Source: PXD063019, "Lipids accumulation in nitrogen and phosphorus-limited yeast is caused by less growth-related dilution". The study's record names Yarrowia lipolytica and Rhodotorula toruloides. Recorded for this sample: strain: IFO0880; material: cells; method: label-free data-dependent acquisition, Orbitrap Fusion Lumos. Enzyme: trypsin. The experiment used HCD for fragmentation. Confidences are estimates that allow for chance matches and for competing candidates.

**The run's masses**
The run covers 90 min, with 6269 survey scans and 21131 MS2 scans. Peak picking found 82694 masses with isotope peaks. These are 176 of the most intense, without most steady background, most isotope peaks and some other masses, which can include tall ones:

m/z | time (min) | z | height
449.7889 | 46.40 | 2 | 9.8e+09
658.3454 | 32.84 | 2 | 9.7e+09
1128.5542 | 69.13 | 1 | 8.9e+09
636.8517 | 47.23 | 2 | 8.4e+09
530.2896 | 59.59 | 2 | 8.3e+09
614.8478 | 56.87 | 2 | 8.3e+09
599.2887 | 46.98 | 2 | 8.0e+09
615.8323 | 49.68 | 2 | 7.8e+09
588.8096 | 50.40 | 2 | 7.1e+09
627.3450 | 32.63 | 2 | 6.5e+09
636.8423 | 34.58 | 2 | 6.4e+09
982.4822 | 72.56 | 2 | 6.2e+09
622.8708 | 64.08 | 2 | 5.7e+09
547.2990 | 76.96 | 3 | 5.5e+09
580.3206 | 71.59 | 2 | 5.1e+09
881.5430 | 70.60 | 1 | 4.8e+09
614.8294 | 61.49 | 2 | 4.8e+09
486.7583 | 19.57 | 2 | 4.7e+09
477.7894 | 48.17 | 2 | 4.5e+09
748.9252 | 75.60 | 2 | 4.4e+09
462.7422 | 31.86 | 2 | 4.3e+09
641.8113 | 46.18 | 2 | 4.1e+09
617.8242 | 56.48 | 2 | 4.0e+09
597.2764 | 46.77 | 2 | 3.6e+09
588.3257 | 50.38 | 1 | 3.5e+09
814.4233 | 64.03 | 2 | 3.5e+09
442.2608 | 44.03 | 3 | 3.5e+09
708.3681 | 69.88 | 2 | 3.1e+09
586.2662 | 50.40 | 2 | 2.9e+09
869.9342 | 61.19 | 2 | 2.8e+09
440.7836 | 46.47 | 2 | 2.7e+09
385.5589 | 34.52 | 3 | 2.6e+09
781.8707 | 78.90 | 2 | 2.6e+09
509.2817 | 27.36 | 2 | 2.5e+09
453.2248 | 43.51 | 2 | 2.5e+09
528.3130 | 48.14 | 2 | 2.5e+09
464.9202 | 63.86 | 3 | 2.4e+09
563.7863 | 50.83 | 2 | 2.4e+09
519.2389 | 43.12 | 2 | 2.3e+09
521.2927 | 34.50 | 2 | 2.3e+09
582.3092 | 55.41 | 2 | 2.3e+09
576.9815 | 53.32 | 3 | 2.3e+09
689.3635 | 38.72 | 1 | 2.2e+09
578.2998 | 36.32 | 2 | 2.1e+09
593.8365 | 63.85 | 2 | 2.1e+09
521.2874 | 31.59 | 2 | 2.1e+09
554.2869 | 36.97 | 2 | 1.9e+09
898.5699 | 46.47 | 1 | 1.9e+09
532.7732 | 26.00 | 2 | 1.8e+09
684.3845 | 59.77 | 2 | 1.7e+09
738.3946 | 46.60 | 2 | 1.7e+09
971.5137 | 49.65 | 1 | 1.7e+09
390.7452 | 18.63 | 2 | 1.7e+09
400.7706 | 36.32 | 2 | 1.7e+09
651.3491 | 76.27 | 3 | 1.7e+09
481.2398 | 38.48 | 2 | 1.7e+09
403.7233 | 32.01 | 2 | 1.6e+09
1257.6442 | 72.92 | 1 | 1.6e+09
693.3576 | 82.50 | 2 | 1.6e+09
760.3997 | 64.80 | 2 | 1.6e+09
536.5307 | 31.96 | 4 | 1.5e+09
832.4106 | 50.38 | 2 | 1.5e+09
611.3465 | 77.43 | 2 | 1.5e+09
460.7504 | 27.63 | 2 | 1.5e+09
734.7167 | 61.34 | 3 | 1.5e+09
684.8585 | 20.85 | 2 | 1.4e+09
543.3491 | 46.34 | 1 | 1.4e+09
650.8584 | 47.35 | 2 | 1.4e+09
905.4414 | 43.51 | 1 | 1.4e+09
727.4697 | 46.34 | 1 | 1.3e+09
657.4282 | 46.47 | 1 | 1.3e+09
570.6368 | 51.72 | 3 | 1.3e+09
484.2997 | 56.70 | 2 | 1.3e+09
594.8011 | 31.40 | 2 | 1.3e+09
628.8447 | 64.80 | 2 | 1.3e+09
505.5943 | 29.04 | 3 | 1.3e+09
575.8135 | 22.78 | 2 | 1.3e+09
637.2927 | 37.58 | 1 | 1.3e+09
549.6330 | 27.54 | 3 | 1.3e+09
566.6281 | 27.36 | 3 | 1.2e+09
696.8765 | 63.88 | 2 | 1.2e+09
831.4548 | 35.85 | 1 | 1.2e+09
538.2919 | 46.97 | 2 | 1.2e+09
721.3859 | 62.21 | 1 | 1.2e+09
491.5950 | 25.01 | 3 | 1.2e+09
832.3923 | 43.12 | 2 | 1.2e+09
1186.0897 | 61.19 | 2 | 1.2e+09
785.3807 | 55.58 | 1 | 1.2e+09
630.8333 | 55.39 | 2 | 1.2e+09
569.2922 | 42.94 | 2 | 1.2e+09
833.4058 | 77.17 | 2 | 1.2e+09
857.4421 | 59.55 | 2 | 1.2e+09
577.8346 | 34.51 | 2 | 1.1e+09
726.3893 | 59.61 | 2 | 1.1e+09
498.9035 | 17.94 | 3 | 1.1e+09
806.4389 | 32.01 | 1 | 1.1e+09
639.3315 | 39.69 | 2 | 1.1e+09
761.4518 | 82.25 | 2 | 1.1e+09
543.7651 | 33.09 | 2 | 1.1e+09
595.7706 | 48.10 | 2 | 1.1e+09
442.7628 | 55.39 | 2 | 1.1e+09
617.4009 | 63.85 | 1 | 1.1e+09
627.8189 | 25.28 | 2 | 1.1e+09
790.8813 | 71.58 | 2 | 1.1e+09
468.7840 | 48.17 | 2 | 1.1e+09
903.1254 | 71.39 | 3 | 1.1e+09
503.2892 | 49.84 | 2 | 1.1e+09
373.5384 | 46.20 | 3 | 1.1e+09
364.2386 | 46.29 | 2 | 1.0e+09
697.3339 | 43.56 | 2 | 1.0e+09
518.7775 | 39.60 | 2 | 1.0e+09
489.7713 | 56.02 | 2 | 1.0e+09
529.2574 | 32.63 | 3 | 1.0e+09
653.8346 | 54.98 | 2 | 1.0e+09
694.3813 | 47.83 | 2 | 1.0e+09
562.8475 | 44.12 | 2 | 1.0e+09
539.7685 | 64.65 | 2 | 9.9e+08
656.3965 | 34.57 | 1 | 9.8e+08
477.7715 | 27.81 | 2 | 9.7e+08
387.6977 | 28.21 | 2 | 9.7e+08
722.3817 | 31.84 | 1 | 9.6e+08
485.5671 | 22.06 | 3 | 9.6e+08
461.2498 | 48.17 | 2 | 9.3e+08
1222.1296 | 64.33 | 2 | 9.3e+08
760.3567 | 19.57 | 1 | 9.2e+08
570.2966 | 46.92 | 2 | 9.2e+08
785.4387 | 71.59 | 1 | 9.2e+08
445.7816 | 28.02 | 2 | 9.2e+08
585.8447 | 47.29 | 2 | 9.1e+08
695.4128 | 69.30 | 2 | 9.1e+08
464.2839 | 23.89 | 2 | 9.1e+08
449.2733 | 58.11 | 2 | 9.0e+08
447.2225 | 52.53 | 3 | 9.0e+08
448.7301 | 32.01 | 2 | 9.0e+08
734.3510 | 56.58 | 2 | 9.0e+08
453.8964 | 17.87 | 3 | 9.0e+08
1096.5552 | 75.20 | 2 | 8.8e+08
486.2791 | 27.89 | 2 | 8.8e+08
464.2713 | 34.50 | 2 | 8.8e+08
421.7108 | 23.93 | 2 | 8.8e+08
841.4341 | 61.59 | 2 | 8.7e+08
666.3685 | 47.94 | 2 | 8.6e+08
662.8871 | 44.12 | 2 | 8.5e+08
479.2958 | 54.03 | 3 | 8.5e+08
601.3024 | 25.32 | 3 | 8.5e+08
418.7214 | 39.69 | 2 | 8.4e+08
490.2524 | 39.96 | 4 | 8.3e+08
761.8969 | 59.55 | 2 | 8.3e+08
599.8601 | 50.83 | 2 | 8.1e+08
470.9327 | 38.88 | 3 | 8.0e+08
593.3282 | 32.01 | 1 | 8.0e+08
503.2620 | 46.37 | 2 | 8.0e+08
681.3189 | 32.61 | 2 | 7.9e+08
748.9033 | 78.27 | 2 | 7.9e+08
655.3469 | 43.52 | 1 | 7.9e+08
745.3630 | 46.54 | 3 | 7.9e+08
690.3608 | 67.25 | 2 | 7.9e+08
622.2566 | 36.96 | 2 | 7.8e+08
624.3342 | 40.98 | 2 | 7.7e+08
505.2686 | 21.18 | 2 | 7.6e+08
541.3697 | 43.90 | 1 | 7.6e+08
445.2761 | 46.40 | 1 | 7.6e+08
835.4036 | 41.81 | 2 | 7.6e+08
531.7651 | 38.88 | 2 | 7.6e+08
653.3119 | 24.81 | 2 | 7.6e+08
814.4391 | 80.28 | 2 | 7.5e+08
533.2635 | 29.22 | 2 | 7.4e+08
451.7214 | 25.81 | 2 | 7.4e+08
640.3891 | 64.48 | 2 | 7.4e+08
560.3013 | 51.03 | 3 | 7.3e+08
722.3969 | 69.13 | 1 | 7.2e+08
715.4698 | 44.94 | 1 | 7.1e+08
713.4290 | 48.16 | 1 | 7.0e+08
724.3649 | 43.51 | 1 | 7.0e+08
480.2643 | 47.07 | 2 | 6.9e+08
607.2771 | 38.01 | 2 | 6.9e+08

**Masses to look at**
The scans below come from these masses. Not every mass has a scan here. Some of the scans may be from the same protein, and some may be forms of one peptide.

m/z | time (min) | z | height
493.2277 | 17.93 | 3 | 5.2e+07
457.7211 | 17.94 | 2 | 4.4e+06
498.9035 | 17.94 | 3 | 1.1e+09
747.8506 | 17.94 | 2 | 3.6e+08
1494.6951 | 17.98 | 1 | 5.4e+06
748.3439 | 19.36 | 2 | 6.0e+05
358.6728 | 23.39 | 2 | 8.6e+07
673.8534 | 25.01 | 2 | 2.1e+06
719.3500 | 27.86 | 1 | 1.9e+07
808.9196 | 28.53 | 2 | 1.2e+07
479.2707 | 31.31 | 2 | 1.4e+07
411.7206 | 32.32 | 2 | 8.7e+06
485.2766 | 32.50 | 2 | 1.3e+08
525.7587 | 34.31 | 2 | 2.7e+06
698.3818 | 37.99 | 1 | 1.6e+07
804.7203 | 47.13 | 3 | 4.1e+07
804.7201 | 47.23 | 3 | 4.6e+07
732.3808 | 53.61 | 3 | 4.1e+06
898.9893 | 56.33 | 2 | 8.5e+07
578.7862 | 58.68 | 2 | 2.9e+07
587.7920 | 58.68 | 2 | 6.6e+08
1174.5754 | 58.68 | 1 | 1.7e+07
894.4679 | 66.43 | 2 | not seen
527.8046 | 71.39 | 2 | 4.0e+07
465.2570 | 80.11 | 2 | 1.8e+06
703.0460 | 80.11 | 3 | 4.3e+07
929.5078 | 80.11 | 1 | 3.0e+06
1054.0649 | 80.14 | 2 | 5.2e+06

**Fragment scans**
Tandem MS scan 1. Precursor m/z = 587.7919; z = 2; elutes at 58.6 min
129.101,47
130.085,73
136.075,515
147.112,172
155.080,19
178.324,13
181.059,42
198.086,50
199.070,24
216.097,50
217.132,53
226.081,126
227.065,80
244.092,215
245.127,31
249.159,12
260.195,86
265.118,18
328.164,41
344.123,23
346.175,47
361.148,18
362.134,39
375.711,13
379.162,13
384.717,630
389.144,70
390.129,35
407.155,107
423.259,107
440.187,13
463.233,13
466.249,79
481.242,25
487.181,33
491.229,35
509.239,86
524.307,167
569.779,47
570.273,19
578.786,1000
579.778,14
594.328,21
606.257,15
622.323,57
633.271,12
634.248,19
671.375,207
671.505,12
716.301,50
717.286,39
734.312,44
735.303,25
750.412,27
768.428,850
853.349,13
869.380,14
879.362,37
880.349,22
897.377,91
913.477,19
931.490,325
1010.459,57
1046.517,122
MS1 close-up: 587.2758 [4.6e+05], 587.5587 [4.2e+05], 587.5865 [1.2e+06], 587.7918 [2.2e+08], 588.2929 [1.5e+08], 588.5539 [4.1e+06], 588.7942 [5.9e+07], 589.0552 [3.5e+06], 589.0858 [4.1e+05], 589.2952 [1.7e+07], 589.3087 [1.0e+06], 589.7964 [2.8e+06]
Annotation: 129.101 = y1-H2O, 130.085 = y1-NH3, 136.075 = imm. Y, 147.112 = y1, 216.097 = a2, 217.132 = internal PF-CO, 226.081 = b2-H2O, 227.065 = b2-NH3, 244.092 = b2, 245.127 = internal PF, 260.195 = y2, 265.118 = internal TY, 328.164 = internal PFT-H2O, 346.175 = internal PFT, 375.711 = y6-H2O^2, 379.162 = a3, 384.717 = y6^2, 389.144 = b3-H2O, 390.129 = b3-NH3, 407.155 = b3, 423.259 = y3, 466.249 = y7^2, 487.181 = b4-NH3, 509.239 = internal YPFT, 524.307 = y4, 578.786 = p-H2O^2, 622.323 = internal PFTYI, 633.271 = b5-H2O, 634.248 = b5-NH3, 671.375 = y5, 734.312 = b6-H2O, 735.303 = b6-NH3, 750.412 = y6-H2O, 768.428 = y6, 897.377 = b7-H2O, 913.477 = y7-H2O, 931.490 = y7, 1010.459 = b8-H2O, 1046.517 = y8
Likeliest peptide: QDYPFTYIK
Match probability: 99%
Also possible: none in contention
From: Acetolactate synthase (FGENESH: predicted gene_7.528, A0A0K3CI38)

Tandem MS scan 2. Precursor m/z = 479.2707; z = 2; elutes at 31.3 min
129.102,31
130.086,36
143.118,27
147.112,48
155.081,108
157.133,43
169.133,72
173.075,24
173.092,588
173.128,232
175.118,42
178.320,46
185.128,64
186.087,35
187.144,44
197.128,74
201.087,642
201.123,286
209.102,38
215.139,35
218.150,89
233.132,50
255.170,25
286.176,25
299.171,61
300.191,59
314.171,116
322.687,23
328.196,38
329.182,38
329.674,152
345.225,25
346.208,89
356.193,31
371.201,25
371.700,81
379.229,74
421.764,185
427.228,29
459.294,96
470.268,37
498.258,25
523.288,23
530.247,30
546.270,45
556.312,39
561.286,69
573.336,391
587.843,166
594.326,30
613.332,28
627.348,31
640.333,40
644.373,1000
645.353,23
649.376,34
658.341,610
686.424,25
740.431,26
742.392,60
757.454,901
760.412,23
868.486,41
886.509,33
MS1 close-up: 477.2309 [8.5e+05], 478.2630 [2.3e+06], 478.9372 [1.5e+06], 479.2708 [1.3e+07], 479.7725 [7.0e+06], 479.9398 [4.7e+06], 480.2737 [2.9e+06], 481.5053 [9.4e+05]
Annotation: 129.102 = y1-H2O, 130.086 = y1-NH3, 147.112 = y1, 157.133 = internal IA-CO, 173.092 = a2, 185.128 = internal IA, 186.087 = internal AN, 201.087 = b2, 201.123 = y2-NH3, 218.150 = y2, 286.176 = a3, 299.171 = internal IAN, 314.171 = b3, 322.687 = y6^2, 328.196 = y3-H2O, 329.182 = y3-NH3, 346.208 = y3, 356.193 = internal NLQ, 379.229 = y7^2, 427.228 = internal ANLQ, 459.294 = y4, 470.268 = p-H2O^2, 556.312 = y5-NH3, 573.336 = y5, 594.326 = b6-H2O, 627.348 = y6-NH3, 644.373 = y6, 740.431 = y7-NH3, 757.454 = y7, 868.486 = y8-H2O, 886.509 = y8
Likeliest peptide: AEIANLQAK
Match probability: 99%
Also possible: none in contention
From: SWI5-dependent HO expression protein 3 (AAT19DRAFT_16414, A0A2T0A3B5)

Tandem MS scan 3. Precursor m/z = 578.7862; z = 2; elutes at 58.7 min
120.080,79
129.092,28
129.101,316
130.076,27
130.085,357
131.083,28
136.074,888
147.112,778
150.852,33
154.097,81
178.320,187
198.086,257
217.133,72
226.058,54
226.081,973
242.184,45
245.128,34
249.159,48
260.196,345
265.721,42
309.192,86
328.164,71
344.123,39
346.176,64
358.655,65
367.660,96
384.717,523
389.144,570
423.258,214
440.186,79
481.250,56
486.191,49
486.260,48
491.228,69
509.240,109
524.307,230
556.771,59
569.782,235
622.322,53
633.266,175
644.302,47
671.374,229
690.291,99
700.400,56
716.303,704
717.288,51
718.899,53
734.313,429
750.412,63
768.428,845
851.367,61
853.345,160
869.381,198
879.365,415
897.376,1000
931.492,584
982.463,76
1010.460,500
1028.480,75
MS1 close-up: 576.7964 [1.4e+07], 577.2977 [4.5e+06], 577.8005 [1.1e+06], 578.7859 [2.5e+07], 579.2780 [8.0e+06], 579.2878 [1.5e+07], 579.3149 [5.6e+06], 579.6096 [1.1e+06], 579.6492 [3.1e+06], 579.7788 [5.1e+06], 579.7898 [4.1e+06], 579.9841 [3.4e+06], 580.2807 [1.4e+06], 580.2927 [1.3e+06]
Compared with scan 1, the neutral mass is about 18.01 Da lighter. The peaks in common include scan 1's y1, y2, y3, y4, y5, y6, y6^2 and y7. Moved by the same mass: scan 1's b2 to 226.081, b3 to 389.144.
Annotation: 120.080 = imm. F, 129.101 = y1-H2O, 130.085 = y1-NH3, 136.074 = imm. Y, 147.112 = y1, 198.086 = a2, 217.133 = internal PF-CO, 226.081 = b2, 242.184 = y2-H2O, 245.128 = internal PF, 260.196 = y2, 328.164 = internal PFT-H2O, 346.176 = internal PFT, 384.717 = y6^2, 389.144 = b3, 423.258 = y3, 509.240 = internal YPFT, 524.307 = y4, 569.782 = p-H2O^2, 622.322 = internal PFTYI, 633.266 = b5, 671.374 = y5, 716.303 = b6-H2O, 717.288 = b6-NH3, 734.313 = b6, 750.412 = y6-H2O, 768.428 = y6, 869.381 = a7, 879.365 = b7-H2O, 897.376 = b7, 931.492 = y7, 982.463 = a8, 1010.460 = b8
Likeliest peptide: QD[Dehydrated]YPFTYIK
Match probability: 90%
Also possible: none in contention
From: Acetolactate synthase (FGENESH: predicted gene_7.528, A0A0K3CI38)

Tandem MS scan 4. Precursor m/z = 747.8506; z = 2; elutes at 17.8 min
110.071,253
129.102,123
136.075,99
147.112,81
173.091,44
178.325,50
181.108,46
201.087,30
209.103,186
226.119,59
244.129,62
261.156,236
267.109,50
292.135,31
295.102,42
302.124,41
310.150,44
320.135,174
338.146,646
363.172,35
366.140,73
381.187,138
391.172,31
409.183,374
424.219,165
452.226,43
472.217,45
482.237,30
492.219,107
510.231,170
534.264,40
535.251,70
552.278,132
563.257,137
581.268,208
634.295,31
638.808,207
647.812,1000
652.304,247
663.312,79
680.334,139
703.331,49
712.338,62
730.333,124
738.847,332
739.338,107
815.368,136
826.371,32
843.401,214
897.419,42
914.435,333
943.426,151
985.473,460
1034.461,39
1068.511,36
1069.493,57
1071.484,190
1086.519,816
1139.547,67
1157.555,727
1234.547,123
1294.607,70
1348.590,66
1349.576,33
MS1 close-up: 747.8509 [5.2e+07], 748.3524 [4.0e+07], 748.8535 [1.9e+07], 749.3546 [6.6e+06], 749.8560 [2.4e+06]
Annotation: 110.071 = imm. H, 129.102 = y1-H2O, 136.075 = imm. Y, 147.112 = y1, 173.091 = a2, 181.108 = internal HA-CO, 201.087 = b2, 209.103 = internal HA, 244.129 = y2-NH3, 261.156 = y2, 267.109 = internal EH, 310.150 = a3, 320.135 = b3-H2O, 338.146 = b3, 381.187 = a4, 391.172 = b4-H2O, 409.183 = b4, 424.219 = y3, 472.217 = b9^2, 482.237 = a5, 492.219 = b5-H2O, 510.231 = b5, 534.264 = y4-H2O, 535.251 = y4-NH3, 552.278 = y4, 563.257 = b6-H2O, 581.268 = b6, 634.295 = b7-H2O, 638.808 = y11-H2O^2, 647.812 = y11^2, 652.304 = b7, 663.312 = y5-NH3, 680.334 = y5, 703.331 = y12-H2O^2, 712.338 = y12^2, 738.847 = p-H2O^2, 739.338 = p-NH3^2, 815.368 = b8, 826.371 = y6-NH3, 843.401 = y6, 914.435 = y7, 943.426 = b9, 985.473 = y8, 1068.511 = y9-H2O, 1069.493 = y9-NH3, 1071.484 = b10, 1086.519 = y9, 1139.547 = y10-H2O, 1157.555 = y10, 1234.547 = b11, 1294.607 = y11, 1348.590 = b12
Likeliest peptide: AEHATAAYQQYNK
Match probability: 99%
Also possible: none in contention
From: BY PROTMAP: gi|647396479|emb|CDR38723.1| RHTO0S03e12574g1_1 [Rhodosporidium toruloides] (FGENESH: predicted gene_17.26, A0A0K3CRI7)

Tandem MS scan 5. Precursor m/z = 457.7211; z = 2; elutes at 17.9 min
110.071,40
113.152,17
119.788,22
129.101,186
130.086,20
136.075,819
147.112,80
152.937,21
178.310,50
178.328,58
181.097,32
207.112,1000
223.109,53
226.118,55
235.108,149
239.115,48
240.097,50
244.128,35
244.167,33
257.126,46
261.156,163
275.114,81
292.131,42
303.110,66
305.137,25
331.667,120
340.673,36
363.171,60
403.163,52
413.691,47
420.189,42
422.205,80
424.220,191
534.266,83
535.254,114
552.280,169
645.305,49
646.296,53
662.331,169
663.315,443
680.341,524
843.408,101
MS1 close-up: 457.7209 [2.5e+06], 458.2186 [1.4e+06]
Against scan 4, the neutral mass is about 580.26 Da lighter. The two peak together, so the shorter may have broken off the longer in the ion source. The peaks in common include scan 4's y1, y2, y3, y4, y5 and y6. Moved by the same mass, divided by the ion's charge: that scan's b8 to 235.108 (b2 here), b9 to 363.171 (b3 here), y12^2 to 422.205 (y6^2 here).
Annotation: 129.101 = y1-H2O, 130.086 = y1-NH3, 136.075 = imm. Y, 147.112 = y1, 207.112 = a2, 235.108 = b2, 244.128 = y2-NH3, 257.126 = internal QQ, 261.156 = y2, 292.131 = internal YQ, 340.673 = y5^2, 363.171 = b3, 413.691 = y6-NH3^2, 420.189 = internal YQQ, 422.205 = y6^2, 424.220 = y3, 534.266 = y4-H2O, 535.254 = y4-NH3, 552.280 = y4, 663.315 = y5-NH3, 680.341 = y5, 843.408 = y6
Likeliest peptide: AYQQYNK
Match probability: 99%
Also possible: none in contention
From: BY PROTMAP: gi|647396479|emb|CDR38723.1| RHTO0S03e12574g1_1 [Rhodosporidium toruloides] (FGENESH: predicted gene_17.26, A0A0K3CRI7)

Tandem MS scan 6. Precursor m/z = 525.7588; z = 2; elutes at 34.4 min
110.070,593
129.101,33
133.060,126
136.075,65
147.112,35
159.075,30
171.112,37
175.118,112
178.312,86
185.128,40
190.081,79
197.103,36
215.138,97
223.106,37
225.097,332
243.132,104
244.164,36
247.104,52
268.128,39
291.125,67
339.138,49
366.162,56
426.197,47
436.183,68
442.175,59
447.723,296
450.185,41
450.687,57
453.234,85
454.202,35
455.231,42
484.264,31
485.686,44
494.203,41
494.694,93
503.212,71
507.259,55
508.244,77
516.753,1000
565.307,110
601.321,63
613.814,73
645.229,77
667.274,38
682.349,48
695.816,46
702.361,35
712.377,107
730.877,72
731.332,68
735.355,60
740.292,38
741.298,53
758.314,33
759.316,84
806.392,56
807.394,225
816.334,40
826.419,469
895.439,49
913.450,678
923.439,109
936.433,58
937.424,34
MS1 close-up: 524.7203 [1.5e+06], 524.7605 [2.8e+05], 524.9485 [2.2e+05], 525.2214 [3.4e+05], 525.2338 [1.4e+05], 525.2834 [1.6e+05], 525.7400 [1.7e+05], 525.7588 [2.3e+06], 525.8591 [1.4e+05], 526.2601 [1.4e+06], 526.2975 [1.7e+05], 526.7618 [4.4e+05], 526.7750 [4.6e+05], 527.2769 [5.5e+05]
Annotation: 110.070 = imm. H, 175.118 = y1, 197.103 = a2, 225.097 = b2, 339.138 = b3, 516.753 = p-H2O^2, 565.307 = y5, 712.377 = y6, 759.316 = b7-H2O, 826.419 = y7, 895.439 = y8-H2O, 913.450 = y8
Likeliest peptide: HSNFGSFVR
Match probability: 95%
Also possible: none in contention
From: FGENESH: predicted gene_10.100 protein (FGENESH: predicted gene_10.100, A0A0K3CL37)

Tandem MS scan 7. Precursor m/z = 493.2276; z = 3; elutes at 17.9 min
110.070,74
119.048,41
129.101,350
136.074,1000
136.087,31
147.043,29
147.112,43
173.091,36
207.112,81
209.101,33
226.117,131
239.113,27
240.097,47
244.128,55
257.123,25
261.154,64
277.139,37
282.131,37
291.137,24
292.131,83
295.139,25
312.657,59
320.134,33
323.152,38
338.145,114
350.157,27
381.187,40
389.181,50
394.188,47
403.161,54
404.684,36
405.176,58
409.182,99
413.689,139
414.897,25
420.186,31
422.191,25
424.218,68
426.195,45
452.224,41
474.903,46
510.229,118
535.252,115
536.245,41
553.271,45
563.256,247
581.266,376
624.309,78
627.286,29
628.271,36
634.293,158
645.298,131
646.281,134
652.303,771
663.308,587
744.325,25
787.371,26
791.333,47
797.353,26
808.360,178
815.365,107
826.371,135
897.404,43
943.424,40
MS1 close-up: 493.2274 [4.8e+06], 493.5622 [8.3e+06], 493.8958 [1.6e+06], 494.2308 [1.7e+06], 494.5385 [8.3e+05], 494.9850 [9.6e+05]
Against scan 4, the neutral mass is about 17.03 Da lighter. Shared peaks include that scan's b5, b6, b7, b8, b9, y1, y2 and y3. Moved by the same mass: that scan's y4 to 535.252, y5 to 663.308, y6 to 826.371, y7 to 897.404.
Annotation: 110.070 = imm. H, 129.101 = y1-H2O, 136.074 = imm. Y, 147.112 = y1, 173.091 = a2, 209.101 = internal HA, 240.097 = internal QQ[Ammonia-loss], 244.128 = y2-NH3, 261.154 = y2, 282.131 = b6-H2O^2, 291.137 = b6^2, 292.131 = internal YQ, 320.134 = b3-H2O, 338.145 = b3, 381.187 = a4, 403.161 = internal YQQ[Ammonia-loss], 405.176 = y6-NH3^2, 409.182 = b4, 413.689 = y6^2, 424.218 = y3, 510.229 = b5, 535.252 = y4, 553.271 = a6, 563.256 = b6-H2O, 581.266 = b6, 624.309 = a7, 634.293 = b7-H2O, 646.281 = y5-NH3, 652.303 = b7, 663.308 = y5, 787.371 = a8, 797.353 = b8-H2O, 815.365 = b8, 826.371 = y6, 897.404 = y7, 943.424 = b9
Likeliest peptide: AEHATAAYQQ[Ammonia-loss]YNK
Match probability: 65%
Also possible: AEHATAAYQQYN[Ammonia-loss]K, 5%
From: BY PROTMAP: gi|647396479|emb|CDR38723.1| RHTO0S03e12574g1_1 [Rhodosporidium toruloides] (FGENESH: predicted gene_17.26, A0A0K3CRI7), if the peptide is right

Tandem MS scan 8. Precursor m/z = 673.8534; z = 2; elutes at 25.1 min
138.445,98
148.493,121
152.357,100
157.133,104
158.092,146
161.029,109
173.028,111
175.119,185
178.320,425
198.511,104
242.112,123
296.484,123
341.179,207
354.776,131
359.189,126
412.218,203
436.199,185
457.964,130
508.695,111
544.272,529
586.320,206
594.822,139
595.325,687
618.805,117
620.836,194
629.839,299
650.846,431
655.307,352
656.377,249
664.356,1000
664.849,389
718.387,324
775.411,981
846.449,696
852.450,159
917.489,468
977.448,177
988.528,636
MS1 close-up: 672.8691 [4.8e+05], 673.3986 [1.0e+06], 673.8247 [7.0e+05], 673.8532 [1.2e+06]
Annotation: 158.092 = y1-NH3, 175.119 = y1, 242.112 = b3-H2O, 341.179 = b4-H2O, 359.189 = b4, 412.218 = b5-H2O, 586.320 = y13-NH3^2, 594.822 = y13^2, 664.849 = p-H2O^2, 718.387 = y7, 775.411 = y8, 846.449 = y9, 917.489 = y10, 988.528 = y11
Likeliest peptide: SATVAAAGGSAVQTR
Match probability: 99%
Also possible: none in contention
From: BY PROTMAP: gi|647396479|emb|CDR38723.1| RHTO0S03e12574g1_1 [Rhodosporidium toruloides] (FGENESH: predicted gene_17.26, A0A0K3CRI7)

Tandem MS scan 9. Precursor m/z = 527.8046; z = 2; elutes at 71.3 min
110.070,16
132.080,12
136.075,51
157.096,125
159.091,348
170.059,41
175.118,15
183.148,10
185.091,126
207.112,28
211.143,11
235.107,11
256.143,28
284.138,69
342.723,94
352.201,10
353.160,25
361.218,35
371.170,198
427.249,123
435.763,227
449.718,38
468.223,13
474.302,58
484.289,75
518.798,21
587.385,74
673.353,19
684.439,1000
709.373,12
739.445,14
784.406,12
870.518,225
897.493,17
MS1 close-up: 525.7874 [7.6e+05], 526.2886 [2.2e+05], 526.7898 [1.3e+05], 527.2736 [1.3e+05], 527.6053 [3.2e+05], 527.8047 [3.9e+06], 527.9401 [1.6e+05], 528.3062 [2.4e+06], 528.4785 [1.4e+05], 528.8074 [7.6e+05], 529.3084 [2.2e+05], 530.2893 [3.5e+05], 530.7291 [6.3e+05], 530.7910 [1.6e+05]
Annotation: 157.096 = a2, 159.091 = imm. W, 175.118 = y1, 183.148 = internal PL-CO, 185.091 = b2, 211.143 = internal PL, 256.143 = internal PW-CO, 284.138 = internal PW, 342.723 = y6^2, 353.160 = b3-H2O, 361.218 = y3, 371.170 = b3, 427.249 = y7-NH3^2, 435.763 = y7^2, 468.223 = b4, 474.302 = y4, 484.289 = y8^2, 518.798 = p-H2O^2, 587.385 = y5, 684.439 = y6, 870.518 = y7
Likeliest peptide: SPWPLISVR
Match probability: 99%
Also possible: none in contention
From: MoaB/Mog domain-containing protein (AAT19DRAFT_9166, A0A2T0AJB2)

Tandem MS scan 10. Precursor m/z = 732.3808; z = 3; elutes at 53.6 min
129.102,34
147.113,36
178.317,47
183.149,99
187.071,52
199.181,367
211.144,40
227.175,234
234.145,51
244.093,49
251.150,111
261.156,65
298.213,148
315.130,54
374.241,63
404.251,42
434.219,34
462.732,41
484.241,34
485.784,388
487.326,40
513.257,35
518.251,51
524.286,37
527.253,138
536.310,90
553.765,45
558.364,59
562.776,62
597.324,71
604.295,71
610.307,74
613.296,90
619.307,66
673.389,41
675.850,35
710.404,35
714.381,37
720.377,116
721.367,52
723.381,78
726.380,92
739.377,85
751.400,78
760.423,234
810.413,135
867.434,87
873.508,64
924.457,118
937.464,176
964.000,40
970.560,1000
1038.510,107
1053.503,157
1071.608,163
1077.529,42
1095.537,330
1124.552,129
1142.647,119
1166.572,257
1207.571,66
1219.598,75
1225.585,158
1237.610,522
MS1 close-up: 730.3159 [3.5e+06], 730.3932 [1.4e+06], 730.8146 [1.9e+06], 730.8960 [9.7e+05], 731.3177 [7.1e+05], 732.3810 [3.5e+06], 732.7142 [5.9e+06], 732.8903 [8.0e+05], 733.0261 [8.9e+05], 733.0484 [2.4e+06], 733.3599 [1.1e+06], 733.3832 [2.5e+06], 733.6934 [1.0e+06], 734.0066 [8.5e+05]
Annotation: 129.102 = y1-H2O, 147.113 = y1, 183.149 = internal PI-CO, 187.071 = internal GE, 199.181 = internal LL-CO, 211.144 = internal PI, 227.175 = internal LL, 244.093 = internal GGE, 251.150 = b2, 261.156 = y2, 298.213 = internal ALL, 315.130 = internal AGGE, 374.241 = y3, 434.219 = b9^2, 462.732 = b10^2, 484.241 = internal PISDA, 485.784 = y9^2, 487.326 = y4, 518.251 = b11-H2O^2, 524.286 = b5, 527.253 = b11^2, 536.310 = y10^2, 553.765 = b12-H2O^2, 558.364 = y5, 562.776 = b12^2, 597.324 = internal PISDAL, 604.295 = b13-H2O^2, 613.296 = b13^2, 673.389 = y6, 720.377 = y15-NH3^2, 721.367 = b7-H2O, 726.380 = p-H2O^3, 739.377 = b7, 760.423 = y7, 810.413 = b8, 867.434 = b9, 873.508 = y8, 924.457 = b10, 964.000 = y20-H2O^2, 970.560 = y9, 1053.503 = b11, 1071.608 = y10, 1142.647 = y11, 1207.571 = b13-H2O, 1225.585 = b13
Likeliest peptide: IHTATSQAGGEATPISDALLNK
Match probability: 99%
Also possible: none in contention
From: Acetolactate synthase (FGENESH: predicted gene_7.528, A0A0K3CI38)

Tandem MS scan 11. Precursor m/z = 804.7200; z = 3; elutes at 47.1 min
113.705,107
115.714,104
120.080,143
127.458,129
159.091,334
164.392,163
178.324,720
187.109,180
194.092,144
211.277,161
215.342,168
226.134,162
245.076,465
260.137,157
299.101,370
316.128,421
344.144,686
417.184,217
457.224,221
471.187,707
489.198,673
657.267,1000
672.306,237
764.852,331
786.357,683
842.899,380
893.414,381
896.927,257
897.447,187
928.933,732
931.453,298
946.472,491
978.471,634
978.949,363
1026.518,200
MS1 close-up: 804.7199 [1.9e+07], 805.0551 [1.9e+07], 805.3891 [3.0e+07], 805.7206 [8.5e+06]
Annotation: 159.091 = imm. W, 245.076 = b2, 344.144 = b3, 457.224 = b4, 672.306 = y10^2, 764.852 = y12^2, 842.899 = y14^2, 893.414 = y15^2, 896.927 = b17-NH3^2, 928.933 = y16^2, 931.453 = y7, 946.472 = y17-CH4SO^2, 978.471 = y17^2
Likeliest peptide: EDVIVATGVGQHQM[Oxidation]WAAQHYR
Match probability: 90%
Also possible: none in contention
From: Acetolactate synthase (FGENESH: predicted gene_7.528, A0A0K3CI38)

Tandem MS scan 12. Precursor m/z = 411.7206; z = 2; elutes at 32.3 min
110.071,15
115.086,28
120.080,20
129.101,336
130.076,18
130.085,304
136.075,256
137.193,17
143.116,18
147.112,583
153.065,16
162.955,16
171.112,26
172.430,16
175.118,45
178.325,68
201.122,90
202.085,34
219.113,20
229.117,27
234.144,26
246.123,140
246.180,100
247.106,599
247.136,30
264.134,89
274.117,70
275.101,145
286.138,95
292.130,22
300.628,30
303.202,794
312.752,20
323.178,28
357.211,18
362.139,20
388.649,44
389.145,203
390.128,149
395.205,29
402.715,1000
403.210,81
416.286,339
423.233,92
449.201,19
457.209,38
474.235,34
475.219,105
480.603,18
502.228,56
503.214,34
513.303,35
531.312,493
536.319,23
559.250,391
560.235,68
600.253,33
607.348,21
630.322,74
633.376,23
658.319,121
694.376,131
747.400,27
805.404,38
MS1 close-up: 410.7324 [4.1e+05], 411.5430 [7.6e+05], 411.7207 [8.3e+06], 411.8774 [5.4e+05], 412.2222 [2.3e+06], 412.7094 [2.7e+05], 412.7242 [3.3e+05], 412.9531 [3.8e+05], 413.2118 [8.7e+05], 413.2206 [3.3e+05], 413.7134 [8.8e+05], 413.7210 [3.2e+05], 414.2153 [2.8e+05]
Annotation: 129.101 = y1-H2O, 130.085 = y1-NH3, 136.075 = imm. Y, 143.116 = internal IG-CO, 147.112 = y1, 171.112 = internal IG, 201.122 = internal DI-CO, 229.117 = internal DI, 246.180 = y2, 264.134 = a2, 274.117 = b2-H2O, 275.101 = b2-NH3, 286.138 = internal DIG, 292.130 = b2, 303.202 = y3, 389.145 = b3-H2O, 390.128 = b3-NH3, 402.715 = p-H2O^2, 403.210 = p-NH3^2, 416.286 = y4, 449.201 = internal YDIG, 502.228 = b4-H2O, 503.214 = b4-NH3, 513.303 = y5-H2O, 531.312 = y5, 559.250 = b5-H2O, 560.235 = b5-NH3, 658.319 = b6-H2O, 694.376 = y6
Likeliest peptide: QYDIGVK
Match probability: 99%
Also possible: none in contention
From: Acetolactate synthase (FGENESH: predicted gene_7.528, A0A0K3CI38)

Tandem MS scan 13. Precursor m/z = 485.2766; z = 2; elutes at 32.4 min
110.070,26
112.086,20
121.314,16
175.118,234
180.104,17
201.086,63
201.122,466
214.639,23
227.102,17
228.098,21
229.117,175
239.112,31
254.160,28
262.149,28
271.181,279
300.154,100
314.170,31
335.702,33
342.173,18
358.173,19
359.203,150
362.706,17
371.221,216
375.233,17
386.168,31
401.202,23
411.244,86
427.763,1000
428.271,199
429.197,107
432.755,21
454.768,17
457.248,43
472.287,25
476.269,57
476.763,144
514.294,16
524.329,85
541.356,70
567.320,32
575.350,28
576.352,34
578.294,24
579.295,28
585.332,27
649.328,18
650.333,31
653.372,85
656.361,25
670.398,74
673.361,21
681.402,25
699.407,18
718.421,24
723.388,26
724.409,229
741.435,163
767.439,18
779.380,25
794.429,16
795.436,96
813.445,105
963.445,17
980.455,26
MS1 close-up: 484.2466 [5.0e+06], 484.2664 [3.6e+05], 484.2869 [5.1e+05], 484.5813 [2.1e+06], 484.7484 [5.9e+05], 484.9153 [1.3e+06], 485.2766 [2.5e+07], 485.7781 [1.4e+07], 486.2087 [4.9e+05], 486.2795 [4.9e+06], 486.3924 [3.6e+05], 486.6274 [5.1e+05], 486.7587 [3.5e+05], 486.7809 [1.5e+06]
Annotation: 112.086 = imm. R-NH3, 175.118 = y1, 201.086 = internal AE, 201.122 = a2, 229.117 = b2, 254.160 = internal PR, 271.181 = y4^2, 300.154 = b3, 314.170 = internal IAE, 335.702 = y5^2, 362.706 = y6-NH3^2, 371.221 = y6^2, 401.202 = a4, 411.244 = y3-NH3, 427.763 = y7^2, 428.271 = y3, 429.197 = b4, 476.269 = p-H2O^2, 476.763 = p-NH3^2, 524.329 = y4-NH3, 541.356 = y4, 653.372 = y5-NH3, 670.398 = y5, 724.409 = y6-NH3, 741.435 = y6, 767.439 = a7, 795.436 = b7
Likeliest peptide: DIAELPRR
Match probability: 85%
Also possible: none in contention
From: Acetolactate synthase (FGENESH: predicted gene_7.528, A0A0K3CI38)

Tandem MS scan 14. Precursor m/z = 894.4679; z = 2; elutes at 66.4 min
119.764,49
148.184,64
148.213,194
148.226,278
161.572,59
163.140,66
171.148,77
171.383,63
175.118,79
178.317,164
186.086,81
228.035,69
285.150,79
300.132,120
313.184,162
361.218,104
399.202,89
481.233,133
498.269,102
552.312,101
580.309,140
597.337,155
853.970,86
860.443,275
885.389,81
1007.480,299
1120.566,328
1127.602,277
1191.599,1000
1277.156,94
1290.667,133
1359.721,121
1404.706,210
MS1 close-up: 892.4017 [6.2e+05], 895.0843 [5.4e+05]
Annotation: 171.148 = a2, 175.118 = y1, 186.086 = internal NA, 300.132 = internal NAN, 313.184 = b3, 361.218 = y3, 498.269 = b5, 580.309 = b6-NH3, 597.337 = b6, 860.443 = y8, 1007.480 = y9, 1120.566 = y10, 1127.602 = y11-CH4SO, 1191.599 = y11, 1290.667 = y12, 1404.706 = y13
Likeliest peptide: VVNANVAIM[Oxidation]GDVLDSVR
Match probability: 99%
Also possible: none in contention
From: Acetolactate synthase (FGENESH: predicted gene_7.528, A0A0K3CI38)

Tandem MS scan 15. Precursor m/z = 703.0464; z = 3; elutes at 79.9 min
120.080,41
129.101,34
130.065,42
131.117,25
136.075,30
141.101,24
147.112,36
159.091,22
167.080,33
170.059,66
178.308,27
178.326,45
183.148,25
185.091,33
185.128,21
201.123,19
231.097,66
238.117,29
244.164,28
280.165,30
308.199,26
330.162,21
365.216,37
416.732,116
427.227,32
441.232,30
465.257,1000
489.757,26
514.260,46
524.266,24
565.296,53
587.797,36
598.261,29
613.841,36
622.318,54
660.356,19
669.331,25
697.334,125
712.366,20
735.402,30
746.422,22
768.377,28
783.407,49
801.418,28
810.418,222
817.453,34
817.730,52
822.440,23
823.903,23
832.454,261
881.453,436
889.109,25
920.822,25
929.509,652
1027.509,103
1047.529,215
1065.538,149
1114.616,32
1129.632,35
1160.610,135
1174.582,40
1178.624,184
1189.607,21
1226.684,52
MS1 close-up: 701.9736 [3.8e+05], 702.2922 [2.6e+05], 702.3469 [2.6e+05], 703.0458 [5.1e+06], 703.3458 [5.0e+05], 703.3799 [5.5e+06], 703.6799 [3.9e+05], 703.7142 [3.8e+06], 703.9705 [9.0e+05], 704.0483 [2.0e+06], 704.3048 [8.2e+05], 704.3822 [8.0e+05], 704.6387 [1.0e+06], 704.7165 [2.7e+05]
Annotation: 120.080 = imm. F, 129.101 = y1-H2O, 147.112 = y1, 167.080 = internal PS-H2O, 185.091 = internal PS, 185.128 = b2, 201.123 = y2-NH3, 308.199 = internal LPP, 365.216 = y3, 416.732 = y8^2, 441.232 = b8^2, 465.257 = y9^2, 489.757 = b9^2, 524.266 = b10-H2O^2, 565.296 = internal PPIAAD, 598.261 = b5, 613.841 = y12^2, 622.318 = y6, 697.334 = b6, 735.402 = y7, 746.422 = b7-CH4SO, 810.418 = b7, 817.453 = b8-CH4SO, 832.454 = y8, 881.453 = b8, 929.509 = y9, 1047.529 = b10-H2O, 1065.538 = b10, 1129.632 = y11, 1160.610 = b11-H2O, 1178.624 = b11, 1226.684 = y12
Likeliest peptide: ALHEM[Oxidation]VIAPSLPPIAADFAK
Match probability: 99%
Also possible: none in contention
From: Acetolactate synthase (FGENESH: predicted gene_7.528, A0A0K3CI38)

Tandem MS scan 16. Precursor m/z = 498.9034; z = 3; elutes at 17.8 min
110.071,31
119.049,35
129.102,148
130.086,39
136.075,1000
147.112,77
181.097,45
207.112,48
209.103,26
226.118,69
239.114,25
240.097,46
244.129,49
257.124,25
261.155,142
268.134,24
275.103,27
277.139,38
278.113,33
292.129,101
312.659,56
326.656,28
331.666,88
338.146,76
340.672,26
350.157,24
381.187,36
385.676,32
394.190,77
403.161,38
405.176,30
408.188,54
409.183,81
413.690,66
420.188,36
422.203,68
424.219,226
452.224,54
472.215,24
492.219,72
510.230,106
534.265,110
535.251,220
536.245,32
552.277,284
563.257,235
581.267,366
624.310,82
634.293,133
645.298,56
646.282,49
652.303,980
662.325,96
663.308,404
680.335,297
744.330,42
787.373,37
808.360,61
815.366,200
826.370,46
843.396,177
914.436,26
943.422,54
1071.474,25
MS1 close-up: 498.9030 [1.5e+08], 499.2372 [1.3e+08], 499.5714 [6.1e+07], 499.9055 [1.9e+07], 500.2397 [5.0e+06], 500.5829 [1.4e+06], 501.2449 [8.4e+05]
The same neutral mass as scan 4, at another charge and at about the same time. Shared peaks include that scan's b10, y1, y2, y3, y4, y5, y6 and y7.
Annotation: 110.071 = imm. H, 129.102 = y1-H2O, 130.086 = y1-NH3, 136.075 = imm. Y, 147.112 = y1, 209.103 = internal HA, 244.129 = y2-NH3, 257.124 = internal QQ, 261.155 = y2, 278.113 = internal YN, 292.129 = internal YQ, 326.656 = b7^2, 338.146 = b3, 340.672 = y5^2, 381.187 = a4, 408.188 = b8^2, 409.183 = b4, 413.690 = y6-NH3^2, 420.188 = internal YQQ, 422.203 = y6^2, 424.219 = y3, 472.215 = b9^2, 492.219 = b5-H2O, 510.230 = b5, 534.265 = y4-H2O, 535.251 = y4-NH3, 536.245 = b10^2, 552.277 = y4, 563.257 = b6-H2O, 581.267 = b6, 624.310 = a7, 634.293 = b7-H2O, 652.303 = b7, 663.308 = y5-NH3, 680.335 = y5, 787.373 = a8, 815.366 = b8, 826.370 = y6-NH3, 843.396 = y6, 914.436 = y7, 943.422 = b9, 1071.474 = b10
Likeliest peptide: AEHATAAYQQYNK
Match probability: 99%
Also possible: none in contention
From: BY PROTMAP: gi|647396479|emb|CDR38723.1| RHTO0S03e12574g1_1 [Rhodosporidium toruloides] (FGENESH: predicted gene_17.26, A0A0K3CRI7)

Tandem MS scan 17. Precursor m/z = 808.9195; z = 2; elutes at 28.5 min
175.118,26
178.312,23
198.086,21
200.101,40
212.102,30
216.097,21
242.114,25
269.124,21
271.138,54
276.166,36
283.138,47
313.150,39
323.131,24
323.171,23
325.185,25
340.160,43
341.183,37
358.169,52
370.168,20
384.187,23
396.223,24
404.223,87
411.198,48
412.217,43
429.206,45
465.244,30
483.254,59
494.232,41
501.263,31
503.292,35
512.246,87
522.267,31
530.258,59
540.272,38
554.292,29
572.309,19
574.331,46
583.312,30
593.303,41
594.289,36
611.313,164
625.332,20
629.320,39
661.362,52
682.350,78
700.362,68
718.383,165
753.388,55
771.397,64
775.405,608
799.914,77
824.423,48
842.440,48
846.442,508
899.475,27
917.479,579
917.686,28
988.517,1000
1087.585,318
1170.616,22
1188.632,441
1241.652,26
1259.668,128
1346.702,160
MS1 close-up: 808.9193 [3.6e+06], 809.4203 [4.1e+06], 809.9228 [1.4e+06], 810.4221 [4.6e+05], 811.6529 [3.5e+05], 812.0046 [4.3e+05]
Compared with scan 8, this peptide measures about 270.13 Da heavier. The peaks in common include scan 8's y1, y7, y8, y9, y10 and y11. Moved by the same mass: that scan's b4 to 629.320 (b7 here).
Annotation: 175.118 = y1, 198.086 = internal QS-H2O, 200.101 = internal AQ, 216.097 = internal QS, 271.138 = b3, 276.166 = y2, 340.160 = b4-H2O, 358.169 = b4, 404.223 = y3, 411.198 = b5-H2O, 429.206 = b5, 503.292 = y4, 512.246 = b6-H2O, 530.258 = b6, 574.331 = y5, 611.313 = b7-H2O, 629.320 = b7, 661.362 = y6, 682.350 = b8-H2O, 700.362 = b8, 718.383 = y7, 753.388 = b9-H2O, 771.397 = b9, 775.405 = y8, 799.914 = p-H2O^2, 824.423 = b10-H2O, 842.440 = b10, 846.442 = y9, 917.479 = y10, 988.517 = y11, 1087.585 = y12, 1170.616 = y13-H2O, 1188.632 = y13, 1241.652 = y14-H2O, 1259.668 = y14, 1346.702 = y15
Likeliest peptide: AAQSATVAAAGGSAVQTR
Match probability: 99%
Also possible: none in contention
From: BY PROTMAP: gi|647396479|emb|CDR38723.1| RHTO0S03e12574g1_1 [Rhodosporidium toruloides] (FGENESH: predicted gene_17.26, A0A0K3CRI7)

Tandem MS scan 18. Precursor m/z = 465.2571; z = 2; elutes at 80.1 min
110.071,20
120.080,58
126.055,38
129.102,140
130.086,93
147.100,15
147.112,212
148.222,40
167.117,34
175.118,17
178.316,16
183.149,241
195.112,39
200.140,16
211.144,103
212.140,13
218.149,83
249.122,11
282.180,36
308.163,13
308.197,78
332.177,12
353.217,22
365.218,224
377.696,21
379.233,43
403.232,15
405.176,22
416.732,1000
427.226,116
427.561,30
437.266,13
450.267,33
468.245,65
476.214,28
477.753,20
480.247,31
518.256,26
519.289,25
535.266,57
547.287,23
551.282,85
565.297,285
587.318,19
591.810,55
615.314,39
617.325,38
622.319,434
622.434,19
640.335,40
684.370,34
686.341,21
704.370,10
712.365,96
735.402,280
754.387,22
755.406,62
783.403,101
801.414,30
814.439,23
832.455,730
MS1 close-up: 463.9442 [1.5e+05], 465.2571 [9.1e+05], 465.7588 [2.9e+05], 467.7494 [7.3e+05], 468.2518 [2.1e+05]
Relative to scan 15, this peptide measures about 1177.62 Da lighter. The two peak together, so the shorter may have broken off the longer in the ion source. Shared peaks include scan 15's y1, y3, y6, y7, y8 and y8^2.
Annotation: 120.080 = imm. F, 129.102 = y1-H2O, 130.086 = y1-NH3, 147.112 = y1, 167.117 = a2, 183.149 = internal PI-CO, 195.112 = b2, 200.140 = y2-H2O, 211.144 = internal PI, 218.149 = y2, 282.180 = internal PIA, 308.197 = b3, 353.217 = internal PIAA, 365.218 = y3, 379.233 = b4, 405.176 = internal AADF, 416.732 = y8^2, 450.267 = b5, 468.245 = internal PIAAD, 480.247 = y4, 547.287 = b6-H2O, 551.282 = y5, 565.297 = b6, 615.314 = internal PIAADF, 622.319 = y6, 684.370 = a7, 712.365 = b7, 735.402 = y7, 755.406 = a8, 783.403 = b8, 814.439 = y8-H2O, 832.455 = y8
Likeliest peptide: PPIAADFAK
Match probability: 99%
Also possible: none in contention
From: Acetolactate synthase (FGENESH: predicted gene_7.528, A0A0K3CI38)

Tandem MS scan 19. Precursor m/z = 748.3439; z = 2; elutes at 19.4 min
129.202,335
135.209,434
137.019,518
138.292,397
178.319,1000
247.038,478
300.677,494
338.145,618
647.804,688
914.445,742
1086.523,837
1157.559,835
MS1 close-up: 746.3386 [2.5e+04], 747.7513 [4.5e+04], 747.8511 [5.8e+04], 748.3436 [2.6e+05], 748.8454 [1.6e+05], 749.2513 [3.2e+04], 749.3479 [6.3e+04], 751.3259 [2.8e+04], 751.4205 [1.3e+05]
Annotation: 338.145 = b3, 647.804 = y11^2, 914.445 = y7, 1086.523 = y9, 1157.559 = y10
Likeliest peptide: AEHATAAYQQYNK picked at isotope +1
Match probability: 75%
Also possible: none in contention
From: BY PROTMAP: gi|647396479|emb|CDR38723.1| RHTO0S03e12574g1_1 [Rhodosporidium toruloides] (FGENESH: predicted gene_17.26, A0A0K3CRI7), if the peptide is right

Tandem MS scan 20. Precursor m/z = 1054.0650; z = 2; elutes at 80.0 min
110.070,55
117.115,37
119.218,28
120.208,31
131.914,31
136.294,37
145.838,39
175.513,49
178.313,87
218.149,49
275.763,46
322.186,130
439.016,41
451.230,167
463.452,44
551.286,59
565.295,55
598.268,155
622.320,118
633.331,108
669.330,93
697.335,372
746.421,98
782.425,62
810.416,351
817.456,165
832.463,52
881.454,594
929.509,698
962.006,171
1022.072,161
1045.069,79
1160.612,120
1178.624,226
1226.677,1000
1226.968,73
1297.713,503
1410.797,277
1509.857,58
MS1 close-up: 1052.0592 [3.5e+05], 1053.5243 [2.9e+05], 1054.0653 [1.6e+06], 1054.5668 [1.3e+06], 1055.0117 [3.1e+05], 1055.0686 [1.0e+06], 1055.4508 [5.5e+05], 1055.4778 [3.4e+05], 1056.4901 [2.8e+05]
The same neutral mass as scan 15, at another charge and at about the same time. Shared peaks include scan 15's b6, b7, b8, b11, y6, y8, y9 and y12.
Annotation: 110.070 = imm. H, 218.149 = y2, 322.186 = b3, 451.230 = b4, 551.286 = y5, 565.295 = internal PPIAAD, 598.268 = b5, 622.320 = y6, 633.331 = b6-CH4SO, 697.335 = b6, 746.421 = b7-CH4SO, 782.425 = a7, 810.416 = b7, 817.456 = b8-CH4SO, 832.463 = y8, 881.454 = b8, 929.509 = y9, 962.006 = y18^2, 1022.072 = p-CH4SO^2, 1045.069 = p-H2O^2, 1160.612 = b11-H2O, 1178.624 = b11, 1226.677 = y12, 1297.713 = y13, 1410.797 = y14, 1509.857 = y15
Likeliest peptide: ALHEM[Oxidation]VIAPSLPPIAADFAK
Match probability: 99%
Also possible: none in contention
From: Acetolactate synthase (FGENESH: predicted gene_7.528, A0A0K3CI38)

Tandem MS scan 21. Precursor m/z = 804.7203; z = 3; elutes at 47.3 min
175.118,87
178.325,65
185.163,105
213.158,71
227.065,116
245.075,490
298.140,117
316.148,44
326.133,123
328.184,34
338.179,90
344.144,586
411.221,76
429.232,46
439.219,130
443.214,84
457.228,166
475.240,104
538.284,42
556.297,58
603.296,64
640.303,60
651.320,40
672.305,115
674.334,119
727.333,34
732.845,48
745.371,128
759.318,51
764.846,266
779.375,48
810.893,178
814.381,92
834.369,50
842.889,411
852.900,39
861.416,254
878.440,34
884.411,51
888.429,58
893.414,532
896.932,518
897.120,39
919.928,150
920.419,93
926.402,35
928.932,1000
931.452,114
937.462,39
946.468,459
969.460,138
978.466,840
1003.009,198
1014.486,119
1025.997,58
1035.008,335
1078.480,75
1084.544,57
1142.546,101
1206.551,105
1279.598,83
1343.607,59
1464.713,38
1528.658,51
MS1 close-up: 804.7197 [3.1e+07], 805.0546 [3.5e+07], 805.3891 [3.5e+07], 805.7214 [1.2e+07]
The same precursor as scan 11 and at about the same time. Recurring here: scan 11's b4, y7, y10^2, y12^2, y14^2, y15^2, y16^2 and y17^2.
Annotation: 175.118 = y1, 185.163 = internal VI-CO, 213.158 = internal VI, 227.065 = b2-H2O, 245.075 = b2, 316.148 = a3, 326.133 = b3-H2O, 328.184 = internal DVI, 338.179 = y2, 344.144 = b3, 429.232 = a4, 439.219 = b4-H2O, 457.228 = b4, 475.240 = y3, 538.284 = b5-H2O, 556.297 = b5, 603.296 = y4, 640.303 = y10-CH4SO^2, 672.305 = y10^2, 674.334 = y5, 732.845 = b14-NH3^2, 745.371 = y6, 764.846 = y12^2, 810.893 = y14-CH4SO^2, 814.381 = y13^2, 834.369 = y14-NH3^2, 842.889 = y14^2, 861.416 = y15-CH4SO^2, 884.411 = y15-H2O^2, 893.414 = y15^2, 896.932 = y16-CH4SO^2, 919.928 = y16-H2O^2, 920.419 = y16-NH3^2, 928.932 = y16^2, 931.452 = y7, 946.468 = y17-CH4SO^2, 969.460 = b18^2, 978.466 = y17^2, 1003.009 = y18-CH4SO^2, 1014.486 = y8-CH4SO, 1025.997 = y18-H2O^2, 1035.008 = y18^2, 1078.480 = y8, 1084.544 = y19^2, 1142.546 = y9-CH4SO, 1206.551 = y9, 1279.598 = y10-CH4SO, 1343.607 = y10
Likeliest peptide: EDVIVATGVGQHQM[Oxidation]WAAQHYR
Match probability: 99%
Also possible: none in contention
From: Acetolactate synthase (FGENESH: predicted gene_7.528, A0A0K3CI38)

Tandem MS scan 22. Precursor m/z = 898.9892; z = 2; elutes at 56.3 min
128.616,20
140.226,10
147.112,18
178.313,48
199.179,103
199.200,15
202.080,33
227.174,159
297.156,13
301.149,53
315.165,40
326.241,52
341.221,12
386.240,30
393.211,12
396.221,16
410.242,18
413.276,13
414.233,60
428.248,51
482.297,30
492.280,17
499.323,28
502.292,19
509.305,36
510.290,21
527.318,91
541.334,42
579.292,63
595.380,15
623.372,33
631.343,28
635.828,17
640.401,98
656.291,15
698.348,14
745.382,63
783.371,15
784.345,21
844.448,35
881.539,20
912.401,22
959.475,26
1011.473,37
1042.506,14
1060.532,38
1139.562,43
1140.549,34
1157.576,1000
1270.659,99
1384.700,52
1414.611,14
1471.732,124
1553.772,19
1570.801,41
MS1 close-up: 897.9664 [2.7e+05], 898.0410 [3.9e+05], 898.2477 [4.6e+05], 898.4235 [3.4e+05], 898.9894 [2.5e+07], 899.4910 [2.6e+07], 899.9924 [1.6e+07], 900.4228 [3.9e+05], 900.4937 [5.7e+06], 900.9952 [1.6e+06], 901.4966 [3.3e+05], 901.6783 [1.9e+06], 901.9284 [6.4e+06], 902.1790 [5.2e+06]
Annotation: 147.112 = y1, 199.179 = a2, 202.080 = internal SN, 227.174 = b2, 297.156 = internal SNL-H2O, 301.149 = internal VSN, 315.165 = internal SNL, 326.241 = b3, 413.276 = b4, 414.233 = internal IVSN, 499.323 = a5, 502.292 = y4, 509.305 = b5-H2O, 510.290 = b5-NH3, 527.318 = b5, 579.292 = y10^2, 623.372 = b6-NH3, 631.343 = y5, 635.828 = y11^2, 640.401 = b6, 656.291 = internal PTDVNE, 745.382 = y6, 844.448 = y7, 959.475 = y8, 1042.506 = y9-H2O, 1060.532 = y9, 1139.562 = y10-H2O, 1140.549 = y10-NH3, 1157.576 = y10, 1270.659 = y11, 1384.700 = y12, 1471.732 = y13, 1553.772 = y14-NH3, 1570.801 = y14
Likeliest peptide: IIVSNLPTDVNEQQVK
Match probability: 99%
Also possible: none in contention
From: BY PROTMAP: gi|647396479|emb|CDR38723.1| RHTO0S03e12574g1_1 [Rhodosporidium toruloides] (FGENESH: predicted gene_17.26, A0A0K3CRI7)

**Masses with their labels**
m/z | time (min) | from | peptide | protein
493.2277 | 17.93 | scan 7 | AEHATAAYQQ[Ammonia-loss]YNK (uncertain) | BY PROTMAP: gi|647396479|emb|CDR38723.1| RHTO0S03e12574g1_1 [Rhodosporidium toruloides] (A0A0K3CRI7), if the peptide is right
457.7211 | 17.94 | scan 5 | AYQQYNK | BY PROTMAP: gi|647396479|emb|CDR38723.1| RHTO0S03e12574g1_1 [Rhodosporidium toruloides] (A0A0K3CRI7)
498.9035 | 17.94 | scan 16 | AEHATAAYQQYNK | BY PROTMAP: gi|647396479|emb|CDR38723.1| RHTO0S03e12574g1_1 [Rhodosporidium toruloides] (A0A0K3CRI7)
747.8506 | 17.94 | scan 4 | AEHATAAYQQYNK | BY PROTMAP: gi|647396479|emb|CDR38723.1| RHTO0S03e12574g1_1 [Rhodosporidium toruloides] (A0A0K3CRI7)
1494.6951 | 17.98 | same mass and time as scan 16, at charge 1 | AEHATAAYQQYNK | BY PROTMAP: gi|647396479|emb|CDR38723.1| RHTO0S03e12574g1_1 [Rhodosporidium toruloides] (A0A0K3CRI7)
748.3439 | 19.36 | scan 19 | AEHATAAYQQYNK picked at isotope +1 (uncertain) | BY PROTMAP: gi|647396479|emb|CDR38723.1| RHTO0S03e12574g1_1 [Rhodosporidium toruloides] (A0A0K3CRI7), if the peptide is right
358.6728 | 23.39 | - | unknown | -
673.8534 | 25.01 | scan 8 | SATVAAAGGSAVQTR | BY PROTMAP: gi|647396479|emb|CDR38723.1| RHTO0S03e12574g1_1 [Rhodosporidium toruloides] (A0A0K3CRI7)
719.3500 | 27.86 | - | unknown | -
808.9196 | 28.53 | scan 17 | AAQSATVAAAGGSAVQTR | BY PROTMAP: gi|647396479|emb|CDR38723.1| RHTO0S03e12574g1_1 [Rhodosporidium toruloides] (A0A0K3CRI7)
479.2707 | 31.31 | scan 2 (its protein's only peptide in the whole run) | AEIANLQAK | SWI5-dependent HO expression protein 3 (A0A2T0A3B5) (rests on one peptide)
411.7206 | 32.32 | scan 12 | QYDIGVK | Acetolactate synthase (A0A0K3CI38)
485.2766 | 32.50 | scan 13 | DIAELPRR | Acetolactate synthase (A0A0K3CI38)
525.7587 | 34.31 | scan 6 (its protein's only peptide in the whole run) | HSNFGSFVR | FGENESH: predicted gene_10.100 protein (A0A0K3CL37) (rests on one peptide)
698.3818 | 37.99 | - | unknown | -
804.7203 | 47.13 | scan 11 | EDVIVATGVGQHQM[Oxidation]WAAQHYR | Acetolactate synthase (A0A0K3CI38)
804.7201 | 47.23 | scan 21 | EDVIVATGVGQHQM[Oxidation]WAAQHYR | Acetolactate synthase (A0A0K3CI38)
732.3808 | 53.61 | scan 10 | IHTATSQAGGEATPISDALLNK | Acetolactate synthase (A0A0K3CI38)
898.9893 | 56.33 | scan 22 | IIVSNLPTDVNEQQVK | BY PROTMAP: gi|647396479|emb|CDR38723.1| RHTO0S03e12574g1_1 [Rhodosporidium toruloides] (A0A0K3CRI7)
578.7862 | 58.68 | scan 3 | QD[Dehydrated]YPFTYIK | Acetolactate synthase (A0A0K3CI38)
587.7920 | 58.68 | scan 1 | QDYPFTYIK | Acetolactate synthase (A0A0K3CI38)
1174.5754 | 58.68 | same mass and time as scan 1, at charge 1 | QDYPFTYIK | Acetolactate synthase (A0A0K3CI38)
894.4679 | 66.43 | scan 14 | VVNANVAIM[Oxidation]GDVLDSVR | Acetolactate synthase (A0A0K3CI38)
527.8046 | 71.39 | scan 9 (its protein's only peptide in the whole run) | SPWPLISVR | MoaB/Mog domain-containing protein (A0A2T0AJB2) (rests on one peptide)
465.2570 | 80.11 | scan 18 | PPIAADFAK | Acetolactate synthase (A0A0K3CI38)
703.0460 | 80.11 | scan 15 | ALHEM[Oxidation]VIAPSLPPIAADFAK | Acetolactate synthase (A0A0K3CI38)
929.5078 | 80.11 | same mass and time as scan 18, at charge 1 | PPIAADFAK | Acetolactate synthase (A0A0K3CI38)
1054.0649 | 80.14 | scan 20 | ALHEM[Oxidation]VIAPSLPPIAADFAK | Acetolactate synthase (A0A0K3CI38)

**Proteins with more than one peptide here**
- Scans 1, 3, 10, 11, 12, 13, 14, 15, 18, 20 and 21: 8 peptides of Acetolactate synthase (FGENESH: predicted gene_7.528, A0A0K3CI38). These scans cover residues 226-233, 286-307, 433-449, 474-482, 510-530, 586-592 and 683-702 of its 702 residues.
- Scans 4, 5, 8, 16, 17 and 22: 5 peptides of BY PROTMAP: gi|647396479|emb|CDR38723.1| RHTO0S03e12574g1_1 [Rhodosporidium toruloides] (FGENESH: predicted gene_17.26, A0A0K3CRI7). These scans cover residues 63-78, 112-124 and 167-184 of its 240 residues. Scans 7 and 19 may belong here too.